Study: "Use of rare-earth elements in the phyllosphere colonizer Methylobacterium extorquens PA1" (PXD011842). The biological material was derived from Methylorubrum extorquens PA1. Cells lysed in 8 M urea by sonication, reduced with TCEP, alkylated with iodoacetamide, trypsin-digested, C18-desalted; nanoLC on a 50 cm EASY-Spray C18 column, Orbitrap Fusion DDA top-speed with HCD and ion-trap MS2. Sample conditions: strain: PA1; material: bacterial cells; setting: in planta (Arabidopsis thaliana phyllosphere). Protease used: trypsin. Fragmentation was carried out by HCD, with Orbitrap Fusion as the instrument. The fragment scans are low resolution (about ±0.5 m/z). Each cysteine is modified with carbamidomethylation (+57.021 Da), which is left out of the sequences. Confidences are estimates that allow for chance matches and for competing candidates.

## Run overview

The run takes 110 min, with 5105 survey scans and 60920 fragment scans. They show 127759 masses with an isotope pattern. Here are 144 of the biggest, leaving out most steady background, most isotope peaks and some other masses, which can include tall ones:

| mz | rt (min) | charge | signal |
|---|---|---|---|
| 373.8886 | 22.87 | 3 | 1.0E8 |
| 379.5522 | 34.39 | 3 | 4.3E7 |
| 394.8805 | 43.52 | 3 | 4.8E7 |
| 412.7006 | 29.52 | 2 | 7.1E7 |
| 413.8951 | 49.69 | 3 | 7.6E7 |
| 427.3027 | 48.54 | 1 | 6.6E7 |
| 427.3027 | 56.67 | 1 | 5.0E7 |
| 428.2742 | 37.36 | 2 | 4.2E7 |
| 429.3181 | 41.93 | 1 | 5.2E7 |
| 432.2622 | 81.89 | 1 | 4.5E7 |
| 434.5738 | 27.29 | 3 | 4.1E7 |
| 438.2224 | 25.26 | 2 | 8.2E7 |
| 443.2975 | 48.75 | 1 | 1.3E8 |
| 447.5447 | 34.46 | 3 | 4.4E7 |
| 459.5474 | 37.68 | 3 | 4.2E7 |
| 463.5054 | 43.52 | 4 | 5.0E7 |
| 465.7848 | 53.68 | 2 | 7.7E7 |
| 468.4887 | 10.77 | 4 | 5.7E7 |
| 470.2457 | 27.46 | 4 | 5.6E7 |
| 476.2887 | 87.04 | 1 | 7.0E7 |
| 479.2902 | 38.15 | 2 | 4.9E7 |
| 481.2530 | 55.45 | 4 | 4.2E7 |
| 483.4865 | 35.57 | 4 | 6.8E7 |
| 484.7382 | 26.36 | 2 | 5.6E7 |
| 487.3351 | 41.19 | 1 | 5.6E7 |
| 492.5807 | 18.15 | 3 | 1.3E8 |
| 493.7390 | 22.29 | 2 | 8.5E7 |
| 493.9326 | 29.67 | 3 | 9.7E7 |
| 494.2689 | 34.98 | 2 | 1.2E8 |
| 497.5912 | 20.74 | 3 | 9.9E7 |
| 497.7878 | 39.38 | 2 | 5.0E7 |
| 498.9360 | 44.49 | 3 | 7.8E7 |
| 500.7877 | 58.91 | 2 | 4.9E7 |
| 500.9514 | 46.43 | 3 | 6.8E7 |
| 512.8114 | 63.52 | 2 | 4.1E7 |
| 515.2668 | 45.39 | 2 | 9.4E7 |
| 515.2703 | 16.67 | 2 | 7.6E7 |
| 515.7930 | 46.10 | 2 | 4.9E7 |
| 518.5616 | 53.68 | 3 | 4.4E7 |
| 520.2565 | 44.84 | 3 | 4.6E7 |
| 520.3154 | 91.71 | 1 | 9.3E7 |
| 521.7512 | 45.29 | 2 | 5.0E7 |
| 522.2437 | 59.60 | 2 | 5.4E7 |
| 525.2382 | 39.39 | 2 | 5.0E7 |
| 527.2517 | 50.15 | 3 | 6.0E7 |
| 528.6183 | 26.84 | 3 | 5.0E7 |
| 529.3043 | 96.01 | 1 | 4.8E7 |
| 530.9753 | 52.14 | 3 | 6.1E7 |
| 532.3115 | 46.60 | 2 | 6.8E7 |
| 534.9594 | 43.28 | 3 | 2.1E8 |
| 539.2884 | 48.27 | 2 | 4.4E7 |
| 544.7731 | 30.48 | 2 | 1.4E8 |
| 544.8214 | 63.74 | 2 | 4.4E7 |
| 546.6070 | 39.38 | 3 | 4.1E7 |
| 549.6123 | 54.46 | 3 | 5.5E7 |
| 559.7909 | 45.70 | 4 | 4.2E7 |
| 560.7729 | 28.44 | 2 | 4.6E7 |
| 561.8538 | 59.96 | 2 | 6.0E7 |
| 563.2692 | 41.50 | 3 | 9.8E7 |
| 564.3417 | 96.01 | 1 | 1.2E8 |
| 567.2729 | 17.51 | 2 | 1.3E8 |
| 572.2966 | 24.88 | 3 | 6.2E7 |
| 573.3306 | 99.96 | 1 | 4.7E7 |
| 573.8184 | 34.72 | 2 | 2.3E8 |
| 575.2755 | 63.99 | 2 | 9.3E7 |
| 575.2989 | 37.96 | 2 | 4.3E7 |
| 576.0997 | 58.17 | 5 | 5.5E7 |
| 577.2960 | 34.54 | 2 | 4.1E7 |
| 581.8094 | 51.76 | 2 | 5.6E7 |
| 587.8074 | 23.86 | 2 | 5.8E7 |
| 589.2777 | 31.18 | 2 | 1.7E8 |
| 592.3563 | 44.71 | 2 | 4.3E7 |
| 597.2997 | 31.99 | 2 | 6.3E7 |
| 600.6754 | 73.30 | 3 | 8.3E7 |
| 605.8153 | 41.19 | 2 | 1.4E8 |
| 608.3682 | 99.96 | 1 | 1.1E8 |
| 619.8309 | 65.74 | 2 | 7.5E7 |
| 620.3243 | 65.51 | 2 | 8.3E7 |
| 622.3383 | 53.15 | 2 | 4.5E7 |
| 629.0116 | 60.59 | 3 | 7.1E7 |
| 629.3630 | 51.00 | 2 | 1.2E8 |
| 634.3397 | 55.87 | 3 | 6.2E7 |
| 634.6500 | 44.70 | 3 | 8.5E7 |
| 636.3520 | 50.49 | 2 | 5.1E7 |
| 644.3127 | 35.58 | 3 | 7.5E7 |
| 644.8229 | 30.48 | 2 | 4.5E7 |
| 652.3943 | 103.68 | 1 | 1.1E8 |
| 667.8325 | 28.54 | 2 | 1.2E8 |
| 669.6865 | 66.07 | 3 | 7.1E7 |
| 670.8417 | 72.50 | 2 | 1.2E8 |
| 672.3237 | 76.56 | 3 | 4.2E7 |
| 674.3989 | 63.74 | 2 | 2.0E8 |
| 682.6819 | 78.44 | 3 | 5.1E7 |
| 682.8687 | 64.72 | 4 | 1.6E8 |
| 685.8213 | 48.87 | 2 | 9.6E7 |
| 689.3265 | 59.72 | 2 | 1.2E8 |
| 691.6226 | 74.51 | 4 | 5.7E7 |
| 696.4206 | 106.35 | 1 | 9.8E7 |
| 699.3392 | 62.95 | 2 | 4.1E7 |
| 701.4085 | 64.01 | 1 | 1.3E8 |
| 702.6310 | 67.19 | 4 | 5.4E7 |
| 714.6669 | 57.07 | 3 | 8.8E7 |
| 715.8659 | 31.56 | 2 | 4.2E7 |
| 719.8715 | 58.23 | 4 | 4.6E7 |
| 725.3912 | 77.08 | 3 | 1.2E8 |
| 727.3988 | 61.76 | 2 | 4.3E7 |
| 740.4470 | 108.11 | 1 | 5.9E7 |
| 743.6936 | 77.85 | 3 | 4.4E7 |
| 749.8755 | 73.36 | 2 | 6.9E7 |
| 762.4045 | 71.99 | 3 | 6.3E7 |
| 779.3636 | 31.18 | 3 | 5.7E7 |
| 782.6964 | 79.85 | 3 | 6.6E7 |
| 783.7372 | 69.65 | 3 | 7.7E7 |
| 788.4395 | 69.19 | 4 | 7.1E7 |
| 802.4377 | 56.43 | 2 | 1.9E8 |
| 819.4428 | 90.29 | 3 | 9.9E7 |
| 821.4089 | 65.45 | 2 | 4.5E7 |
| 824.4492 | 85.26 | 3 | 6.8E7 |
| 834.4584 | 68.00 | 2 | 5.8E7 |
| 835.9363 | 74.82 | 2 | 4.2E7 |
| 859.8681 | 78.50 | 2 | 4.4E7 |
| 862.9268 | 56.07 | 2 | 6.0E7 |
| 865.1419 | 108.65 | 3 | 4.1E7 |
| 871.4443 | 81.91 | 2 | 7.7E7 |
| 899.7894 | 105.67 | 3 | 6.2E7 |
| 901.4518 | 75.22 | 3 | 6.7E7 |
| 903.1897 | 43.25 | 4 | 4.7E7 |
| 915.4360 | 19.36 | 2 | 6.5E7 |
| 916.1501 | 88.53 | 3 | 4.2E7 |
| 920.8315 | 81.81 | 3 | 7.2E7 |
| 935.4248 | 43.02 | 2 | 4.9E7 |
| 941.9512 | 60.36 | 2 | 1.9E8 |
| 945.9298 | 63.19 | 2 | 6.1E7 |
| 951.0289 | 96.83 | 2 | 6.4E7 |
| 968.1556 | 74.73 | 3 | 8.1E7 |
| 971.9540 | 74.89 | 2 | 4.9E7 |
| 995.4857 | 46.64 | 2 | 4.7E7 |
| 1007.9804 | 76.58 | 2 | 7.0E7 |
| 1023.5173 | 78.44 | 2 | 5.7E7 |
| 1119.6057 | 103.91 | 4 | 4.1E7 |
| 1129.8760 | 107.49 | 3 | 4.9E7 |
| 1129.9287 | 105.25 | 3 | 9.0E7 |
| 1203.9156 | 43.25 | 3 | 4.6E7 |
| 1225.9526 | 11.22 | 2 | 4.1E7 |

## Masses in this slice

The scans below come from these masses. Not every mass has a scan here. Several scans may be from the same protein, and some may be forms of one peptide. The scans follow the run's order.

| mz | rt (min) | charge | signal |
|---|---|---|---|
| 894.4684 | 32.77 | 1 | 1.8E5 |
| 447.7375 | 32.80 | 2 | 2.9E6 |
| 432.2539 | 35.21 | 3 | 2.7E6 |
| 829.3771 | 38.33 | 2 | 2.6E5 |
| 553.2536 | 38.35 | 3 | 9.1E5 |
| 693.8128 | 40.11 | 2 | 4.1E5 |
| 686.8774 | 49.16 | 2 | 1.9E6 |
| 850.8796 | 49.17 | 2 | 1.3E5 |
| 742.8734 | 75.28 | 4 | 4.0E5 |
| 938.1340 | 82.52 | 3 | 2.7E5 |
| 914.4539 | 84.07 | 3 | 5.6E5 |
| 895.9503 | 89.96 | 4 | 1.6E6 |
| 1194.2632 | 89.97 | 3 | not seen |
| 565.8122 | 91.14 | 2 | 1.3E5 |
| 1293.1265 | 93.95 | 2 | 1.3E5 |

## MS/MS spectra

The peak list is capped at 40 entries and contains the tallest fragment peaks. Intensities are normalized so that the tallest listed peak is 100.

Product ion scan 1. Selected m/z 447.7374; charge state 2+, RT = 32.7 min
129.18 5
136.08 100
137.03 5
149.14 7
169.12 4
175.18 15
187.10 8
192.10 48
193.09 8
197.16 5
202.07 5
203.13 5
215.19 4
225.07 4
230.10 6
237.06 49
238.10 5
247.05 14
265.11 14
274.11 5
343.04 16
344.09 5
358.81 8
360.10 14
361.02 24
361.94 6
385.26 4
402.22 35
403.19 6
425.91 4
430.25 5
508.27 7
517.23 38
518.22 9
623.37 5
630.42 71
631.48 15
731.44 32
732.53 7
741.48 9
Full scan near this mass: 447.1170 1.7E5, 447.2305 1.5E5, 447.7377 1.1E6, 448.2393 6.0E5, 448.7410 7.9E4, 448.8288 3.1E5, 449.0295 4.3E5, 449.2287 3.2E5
Putative peptide: YTLDQVR (almost certain)
From: OmpA-like domain-containing protein (TK0001_0452, A0A2N9AI71, Methylorubrum extorquens)
Marked peaks:
* 175.18 = y1
* 237.06 = a2
* 247.05 = b2-18
* 265.11 = b2
* 274.11 = y2
* 360.10 = b3-18
* 385.26 = y3-17
* 402.22 = y3
* 403.19 = y3 iso1
* 517.23 = y4
* 518.22 = y4 iso1
* 630.42 = y5
* 631.48 = y5 iso1
* 731.44 = y6
* 732.53 = y6 iso1

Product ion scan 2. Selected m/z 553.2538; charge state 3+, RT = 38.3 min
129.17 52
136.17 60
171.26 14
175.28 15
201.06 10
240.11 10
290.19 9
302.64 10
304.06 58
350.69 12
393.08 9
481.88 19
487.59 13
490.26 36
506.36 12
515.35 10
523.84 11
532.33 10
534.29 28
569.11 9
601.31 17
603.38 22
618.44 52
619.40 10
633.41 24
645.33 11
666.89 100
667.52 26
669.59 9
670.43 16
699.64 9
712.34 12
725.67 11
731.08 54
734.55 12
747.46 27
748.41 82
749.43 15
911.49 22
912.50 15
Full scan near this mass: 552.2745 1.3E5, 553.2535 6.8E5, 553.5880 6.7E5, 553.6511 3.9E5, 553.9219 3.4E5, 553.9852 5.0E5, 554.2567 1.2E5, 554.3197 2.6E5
Putative peptide: DRYVVDYEQADER (almost certain)
From: OmpA-like domain-containing protein (TK0001_0452, A0A2N9AI71, Methylorubrum extorquens)
Marked peaks:
* 136.17 = imm. Y
* 175.28 = y1
* 304.06 = y2
* 490.26 = y4
* 506.36 = a4
* 534.29 = b4
* 601.31 = y5-17
* 603.38 = y10-18^2
* 618.44 = y5
* 619.40 = y5 iso1
* 633.41 = b5
* 747.46 = y6
* 748.41 = b6
* 749.43 = b6 iso1
* 911.49 = b7
* 912.50 = b7 iso1

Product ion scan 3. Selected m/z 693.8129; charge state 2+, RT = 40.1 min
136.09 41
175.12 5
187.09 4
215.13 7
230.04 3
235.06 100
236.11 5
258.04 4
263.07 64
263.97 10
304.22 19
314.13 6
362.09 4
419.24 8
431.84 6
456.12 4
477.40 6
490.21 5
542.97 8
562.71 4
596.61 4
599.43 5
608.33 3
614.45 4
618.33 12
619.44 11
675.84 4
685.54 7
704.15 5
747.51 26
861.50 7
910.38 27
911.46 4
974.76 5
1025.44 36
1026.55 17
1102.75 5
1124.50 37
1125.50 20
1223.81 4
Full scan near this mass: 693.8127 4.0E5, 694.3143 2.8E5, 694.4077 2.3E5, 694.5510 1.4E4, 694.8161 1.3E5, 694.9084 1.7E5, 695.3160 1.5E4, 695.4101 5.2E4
Compared with scan 2, this peptide measures about 271.13 Da lighter. The peaks in common include that scan's y1, y2, y4, y5 and y6. Moved by the same mass: that scan's b4 to 263.07 (b2 here), b5 to 362.09 (b3 here), b6 to 477.40 (b4 here).
Putative peptide: YVVDYEQADER (almost certain)
From: OmpA-like domain-containing protein (TK0001_0452, A0A2N9AI71, Methylorubrum extorquens)
Marked peaks:
* 175.12 = y1
* 235.06 = a2
* 263.07 = b2
* 304.22 = y2
* 362.09 = b3
* 419.24 = y3
* 477.40 = b4
* 490.21 = y4
* 562.71 = y9^2
* 618.33 = y5
* 747.51 = y6
* 910.38 = y7
* 911.46 = y7 iso1
* 1025.44 = y8
* 1026.55 = y8 iso1
* 1124.50 = y9
* 1125.50 = y9 iso1

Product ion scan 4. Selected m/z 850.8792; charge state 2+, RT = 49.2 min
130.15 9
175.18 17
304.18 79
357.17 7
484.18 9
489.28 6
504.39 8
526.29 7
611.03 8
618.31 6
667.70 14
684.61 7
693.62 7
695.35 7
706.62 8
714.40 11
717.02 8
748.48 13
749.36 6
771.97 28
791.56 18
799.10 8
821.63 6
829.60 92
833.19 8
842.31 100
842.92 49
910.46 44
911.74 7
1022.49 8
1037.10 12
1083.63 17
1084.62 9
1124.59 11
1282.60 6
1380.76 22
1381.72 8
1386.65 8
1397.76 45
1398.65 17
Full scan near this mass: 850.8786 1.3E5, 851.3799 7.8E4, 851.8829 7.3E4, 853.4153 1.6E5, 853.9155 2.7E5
Compared with scan 2, this peptide measures about 43.00 Da heavier. The peaks in common include scan 2's y1, y2 and y5. Shifted by that mass: that scan's b6 to 791.56.
Putative peptide: (+43.01)-DRYVVDYEQADER (about even)
From: OmpA-like domain-containing protein (TK0001_0452, A0A2N9AI71, Methylorubrum extorquens), if the peptide is right
Marked peaks:
* 175.18 = y1
* 304.18 = y2
* 504.39 = y8-18^2
* 618.31 = y5
* 771.97 = y12^2
* 791.56 = b6
* 842.31 = precursor-18^2
* 910.46 = y7
* 1083.63 = b8
* 1084.62 = b8 iso1
* 1124.59 = y9
* 1282.60 = b10
* 1380.76 = b11-17
* 1381.72 = b11-17 iso1
* 1386.65 = y11
* 1397.76 = b11
* 1398.65 = b11 iso1

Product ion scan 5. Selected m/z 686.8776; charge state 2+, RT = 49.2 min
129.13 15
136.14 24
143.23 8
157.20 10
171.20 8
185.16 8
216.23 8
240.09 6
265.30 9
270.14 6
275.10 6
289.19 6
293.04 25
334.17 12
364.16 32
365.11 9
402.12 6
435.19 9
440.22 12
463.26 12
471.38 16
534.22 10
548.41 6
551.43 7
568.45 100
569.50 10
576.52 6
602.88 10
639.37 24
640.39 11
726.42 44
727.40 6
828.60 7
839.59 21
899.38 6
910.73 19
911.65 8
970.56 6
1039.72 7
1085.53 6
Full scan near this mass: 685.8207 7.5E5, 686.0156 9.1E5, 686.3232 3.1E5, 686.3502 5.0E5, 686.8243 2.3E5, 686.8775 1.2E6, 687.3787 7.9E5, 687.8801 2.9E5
Putative peptide: AVYEALSAPPVQK (almost certain)
From: OmpA-like domain-containing protein (TK0001_0452, A0A2N9AI71, Methylorubrum extorquens)
Marked peaks:
* 129.13 = y1-18
* 136.14 = imm. Y
* 143.23 = a2
* 171.20 = b2
* 275.10 = y2
* 334.17 = b3
* 364.16 = y7^2
* 435.19 = a4
* 463.26 = b4
* 471.38 = y4
* 534.22 = b5
* 551.43 = y5-17
* 568.45 = y5
* 569.50 = y5 iso1
* 639.37 = y6
* 640.39 = y6 iso1
* 726.42 = y7
* 727.40 = y7 iso1
* 839.59 = y8
* 910.73 = y9
* 911.65 = y9 iso1
* 1039.72 = y10

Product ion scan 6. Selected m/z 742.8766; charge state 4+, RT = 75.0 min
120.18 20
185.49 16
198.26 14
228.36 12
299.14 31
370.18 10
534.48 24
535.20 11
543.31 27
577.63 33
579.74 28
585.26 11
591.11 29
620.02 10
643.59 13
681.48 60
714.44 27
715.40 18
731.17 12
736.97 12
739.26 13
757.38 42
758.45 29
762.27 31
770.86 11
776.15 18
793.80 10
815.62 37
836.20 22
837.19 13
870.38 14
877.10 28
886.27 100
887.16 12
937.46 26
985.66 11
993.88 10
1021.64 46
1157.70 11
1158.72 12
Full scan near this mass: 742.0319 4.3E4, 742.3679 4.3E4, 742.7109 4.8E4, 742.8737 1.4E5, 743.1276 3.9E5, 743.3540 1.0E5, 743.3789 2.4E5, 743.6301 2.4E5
Putative peptide: ARMPSVDINTITFDTGSFTVTPDQAKR (highly likely)
From: OmpA-like domain-containing protein (TK0001_0452, A0A2N9AI71, Methylorubrum extorquens)
Marked peaks:
* 120.18 = imm. F
* 543.31 = b5
* 591.11 = y16^3 or b11-18^2
* 714.44 = y6
* 757.38 = b7
* 762.27 = y14^2
* 815.62 = y7
* 870.38 = b8
* 877.10 = y16-18^2
* 886.27 = y16^2

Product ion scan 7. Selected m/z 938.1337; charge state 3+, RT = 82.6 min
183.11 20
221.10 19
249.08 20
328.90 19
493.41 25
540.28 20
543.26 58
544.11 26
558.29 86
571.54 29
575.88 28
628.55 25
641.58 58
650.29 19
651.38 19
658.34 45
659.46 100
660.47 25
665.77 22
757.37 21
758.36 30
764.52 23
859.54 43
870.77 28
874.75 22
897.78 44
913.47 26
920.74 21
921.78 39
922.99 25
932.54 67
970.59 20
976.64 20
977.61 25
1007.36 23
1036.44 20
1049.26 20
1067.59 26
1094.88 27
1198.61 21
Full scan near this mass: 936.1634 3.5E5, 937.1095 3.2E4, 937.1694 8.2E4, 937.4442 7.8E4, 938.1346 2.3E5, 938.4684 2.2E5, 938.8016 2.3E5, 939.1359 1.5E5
Against scan 6, this peptide measures about 156.10 Da lighter. Recurring here: scan 6's b5. Moved by the same mass: that scan's y6 to 558.29 (y5 here), y7 to 659.46 (y6 here).
Putative peptide: ARMPSVDINTITFDTGSFTVTPDQAK (highly likely)
From: OmpA-like domain-containing protein (TK0001_0452, A0A2N9AI71, Methylorubrum extorquens)
Marked peaks:
* 540.28 = y5-18
* 543.26 = b5
* 544.11 = b5 iso1
* 558.29 = y5
* 575.88 = y11^2
* 650.29 = b12^2
* 659.46 = y6
* 660.47 = y6 iso1
* 757.37 = b7 or y14^2
* 758.36 = y7
* 859.54 = y8
* 932.54 = precursor-18^3
* 977.61 = b18^2
* 1067.59 = b10-18
* 1198.61 = b11

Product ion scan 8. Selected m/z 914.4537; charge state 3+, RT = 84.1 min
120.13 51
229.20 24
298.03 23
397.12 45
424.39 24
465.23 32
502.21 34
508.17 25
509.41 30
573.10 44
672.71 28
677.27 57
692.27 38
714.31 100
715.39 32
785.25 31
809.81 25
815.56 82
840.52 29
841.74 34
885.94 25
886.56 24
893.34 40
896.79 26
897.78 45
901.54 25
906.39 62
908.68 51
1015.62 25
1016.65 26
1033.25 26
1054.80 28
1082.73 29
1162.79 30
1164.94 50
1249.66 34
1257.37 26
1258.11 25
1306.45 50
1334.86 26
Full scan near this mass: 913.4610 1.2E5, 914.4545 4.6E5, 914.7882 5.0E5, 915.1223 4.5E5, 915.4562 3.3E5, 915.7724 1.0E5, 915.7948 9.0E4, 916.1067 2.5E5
Against scan 6, the neutral mass is about 227.14 Da lighter. The peaks in common include that scan's y6, y7 and y16^2.
Putative peptide: MPSVDINTITFDTGSFTVTPDQAKR (highly likely)
From: OmpA-like domain-containing protein (TK0001_0452, A0A2N9AI71, Methylorubrum extorquens)
Marked peaks:
* 120.13 = imm. F
* 229.20 = b2
* 298.03 = b3-18
* 397.12 = b4-18
* 502.21 = y4
* 508.17 = y9^2 or y14^3
* 714.31 = y6
* 715.39 = y6 iso1
* 809.81 = y22^3
* 815.56 = y7
* 840.52 = b8-18
* 885.94 = y16^2
* 908.68 = precursor-18^3
* 1015.62 = y9
* 1162.79 = y10
* 1249.66 = y11
* 1257.37 = y23^2
* 1306.45 = y12

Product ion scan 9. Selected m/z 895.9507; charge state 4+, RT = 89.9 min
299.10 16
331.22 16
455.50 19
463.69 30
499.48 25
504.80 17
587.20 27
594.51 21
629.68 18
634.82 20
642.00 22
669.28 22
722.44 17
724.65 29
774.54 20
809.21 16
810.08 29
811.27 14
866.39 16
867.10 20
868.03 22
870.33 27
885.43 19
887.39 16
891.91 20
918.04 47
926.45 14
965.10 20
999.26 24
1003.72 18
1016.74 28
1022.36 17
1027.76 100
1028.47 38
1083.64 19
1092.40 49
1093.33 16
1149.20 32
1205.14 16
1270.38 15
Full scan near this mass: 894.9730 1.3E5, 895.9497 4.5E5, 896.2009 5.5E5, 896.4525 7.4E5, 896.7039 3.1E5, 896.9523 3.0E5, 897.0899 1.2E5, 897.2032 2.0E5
Putative peptide: TIKDNPQEVFLIEGYTDAVGSDIDNLSLSDRR (highly likely)
From: OmpA-like domain-containing protein (TK0001_0452, A0A2N9AI71, Methylorubrum extorquens)
Marked peaks:
* 331.22 = y2
* 463.69 = b8^2
* 587.20 = b10^2
* 669.28 = b6
* 724.65 = y13^2
* 867.10 = y16^2
* 926.45 = b8
* 999.26 = y18^2
* 1027.76 = y19^2
* 1092.40 = y20^2
* 1205.14 = y22^2

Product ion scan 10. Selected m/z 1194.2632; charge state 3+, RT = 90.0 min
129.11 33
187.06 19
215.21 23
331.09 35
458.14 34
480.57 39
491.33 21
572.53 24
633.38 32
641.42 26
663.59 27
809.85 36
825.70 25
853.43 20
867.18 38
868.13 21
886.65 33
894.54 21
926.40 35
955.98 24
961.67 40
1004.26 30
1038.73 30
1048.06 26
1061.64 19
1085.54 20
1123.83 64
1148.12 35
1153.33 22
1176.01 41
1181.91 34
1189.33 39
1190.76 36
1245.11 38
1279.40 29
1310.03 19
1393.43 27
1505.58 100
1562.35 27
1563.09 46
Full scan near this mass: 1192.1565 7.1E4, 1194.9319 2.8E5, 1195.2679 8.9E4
The same neutral mass as scan 9, at another charge and at about the same time. Shared peaks include scan 9's b8, y2 and y16^2.
Putative peptide: TIKDNPQEVFLIEGYTDAVGSDIDNLSLSDRR (highly likely)
From: OmpA-like domain-containing protein (TK0001_0452, A0A2N9AI71, Methylorubrum extorquens)
Marked peaks:
* 187.06 = a2
* 215.21 = b2
* 331.09 = y2
* 458.14 = b4
* 480.57 = y8^2
* 641.42 = a6
* 867.18 = y16^2
* 926.40 = b8
* 1148.12 = y21^2
* 1505.58 = y27^2
* 1562.35 = y28^2

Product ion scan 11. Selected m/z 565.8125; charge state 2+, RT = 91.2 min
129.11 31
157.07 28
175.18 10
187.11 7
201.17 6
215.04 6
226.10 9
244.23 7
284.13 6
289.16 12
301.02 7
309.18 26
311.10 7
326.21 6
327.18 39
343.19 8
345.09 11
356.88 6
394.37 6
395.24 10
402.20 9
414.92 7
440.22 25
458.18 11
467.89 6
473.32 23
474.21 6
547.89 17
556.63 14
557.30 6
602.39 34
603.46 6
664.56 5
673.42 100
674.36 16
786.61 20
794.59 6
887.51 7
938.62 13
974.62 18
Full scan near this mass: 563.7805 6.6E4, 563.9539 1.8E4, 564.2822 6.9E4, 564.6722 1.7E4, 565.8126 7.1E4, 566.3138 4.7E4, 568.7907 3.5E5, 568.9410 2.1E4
Putative peptide: (+43.01)-LSTIAEAINR (highly likely)
From: OmpA-like domain-containing protein (TK0001_0452, A0A2N9AI71, Methylorubrum extorquens)
Marked peaks:
* 129.11 = a1
* 157.07 = b1
* 175.18 = y1
* 226.10 = b2-18
* 244.23 = b2
* 289.16 = y2
* 327.18 = b3-18
* 345.09 = b3
* 402.20 = y3
* 440.22 = b4-18
* 458.18 = b4
* 473.32 = y4
* 474.21 = y4 iso1
* 556.63 = precursor-18^2
* 602.39 = y5
* 603.46 = y5 iso1
* 673.42 = y6
* 674.36 = y6 iso1
* 786.61 = y7
* 887.51 = y8
* 938.62 = b9-18
* 974.62 = y9

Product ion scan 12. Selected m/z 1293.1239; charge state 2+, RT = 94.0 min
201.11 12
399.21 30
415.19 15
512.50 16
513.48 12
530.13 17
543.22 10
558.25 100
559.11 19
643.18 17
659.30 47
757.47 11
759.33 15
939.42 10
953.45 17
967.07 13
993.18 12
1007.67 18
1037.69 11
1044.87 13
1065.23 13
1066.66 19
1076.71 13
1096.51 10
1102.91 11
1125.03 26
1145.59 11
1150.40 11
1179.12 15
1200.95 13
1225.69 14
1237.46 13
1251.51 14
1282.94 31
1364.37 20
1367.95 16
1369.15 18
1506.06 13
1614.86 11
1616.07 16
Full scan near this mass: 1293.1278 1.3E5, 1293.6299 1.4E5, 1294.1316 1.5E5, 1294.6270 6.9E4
Relative to scan 8, this peptide measures about 156.11 Da lighter. Moved by the same mass, divided by the ion's charge: that scan's y6 to 558.25 (y5 here), y7 to 659.30 (y6 here), y12 to 1150.40 (y11 here), y23^2 to 1179.12 (y22^2 here).
Putative peptide: MPSVDINTITFDTGSFTVTPDQAK (highly likely)
From: OmpA-like domain-containing protein (TK0001_0452, A0A2N9AI71, Methylorubrum extorquens)
Marked peaks:
* 201.11 = a2 or y2-17
* 415.19 = b4
* 530.13 = b5
* 558.25 = y5
* 559.11 = y5 iso1
* 643.18 = b6
* 659.30 = y6
* 757.47 = y14^2 or b7
* 953.45 = b9-18
* 1150.40 = y11
* 1179.12 = y22^2
* 1251.51 = y12
* 1614.86 = y15

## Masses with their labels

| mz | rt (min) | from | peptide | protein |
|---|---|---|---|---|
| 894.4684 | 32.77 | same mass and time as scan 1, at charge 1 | YTLDQVR | OmpA-like domain-containing protein (A0A2N9AI71) |
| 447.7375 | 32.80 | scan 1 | YTLDQVR | OmpA-like domain-containing protein (A0A2N9AI71) |
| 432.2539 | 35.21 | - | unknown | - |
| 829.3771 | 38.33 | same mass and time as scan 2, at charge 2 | DRYVVDYEQADER | OmpA-like domain-containing protein (A0A2N9AI71) |
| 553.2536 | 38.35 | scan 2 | DRYVVDYEQADER | OmpA-like domain-containing protein (A0A2N9AI71) |
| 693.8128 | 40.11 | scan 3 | YVVDYEQADER | OmpA-like domain-containing protein (A0A2N9AI71) |
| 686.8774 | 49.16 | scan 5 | AVYEALSAPPVQK | OmpA-like domain-containing protein (A0A2N9AI71) |
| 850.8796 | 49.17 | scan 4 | (+43.01)-DRYVVDYEQADER (uncertain) | OmpA-like domain-containing protein (A0A2N9AI71), if the peptide is right |
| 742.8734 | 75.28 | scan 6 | ARMPSVDINTITFDTGSFTVTPDQAKR | OmpA-like domain-containing protein (A0A2N9AI71) |
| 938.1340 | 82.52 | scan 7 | ARMPSVDINTITFDTGSFTVTPDQAK | OmpA-like domain-containing protein (A0A2N9AI71) |
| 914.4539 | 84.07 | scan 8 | MPSVDINTITFDTGSFTVTPDQAKR | OmpA-like domain-containing protein (A0A2N9AI71) |
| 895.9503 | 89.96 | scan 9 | TIKDNPQEVFLIEGYTDAVGSDIDNLSLSDRR | OmpA-like domain-containing protein (A0A2N9AI71) |
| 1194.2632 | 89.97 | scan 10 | TIKDNPQEVFLIEGYTDAVGSDIDNLSLSDRR | OmpA-like domain-containing protein (A0A2N9AI71) |
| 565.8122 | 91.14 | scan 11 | (+43.01)-LSTIAEAINR | OmpA-like domain-containing protein (A0A2N9AI71) |
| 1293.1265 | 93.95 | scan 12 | MPSVDINTITFDTGSFTVTPDQAK | OmpA-like domain-containing protein (A0A2N9AI71) |

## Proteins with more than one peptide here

- Scans 1, 2, 3, 5, 6, 7, 8, 9, 10, 11 and 12: 10 peptides of OmpA-like domain-containing protein (TK0001_0452, A0A2N9AI71, Methylorubrum extorquens). These scans cover residues 554-579, 584-590 and 597-665 of its 730 residues. Scan 4 may belong here too.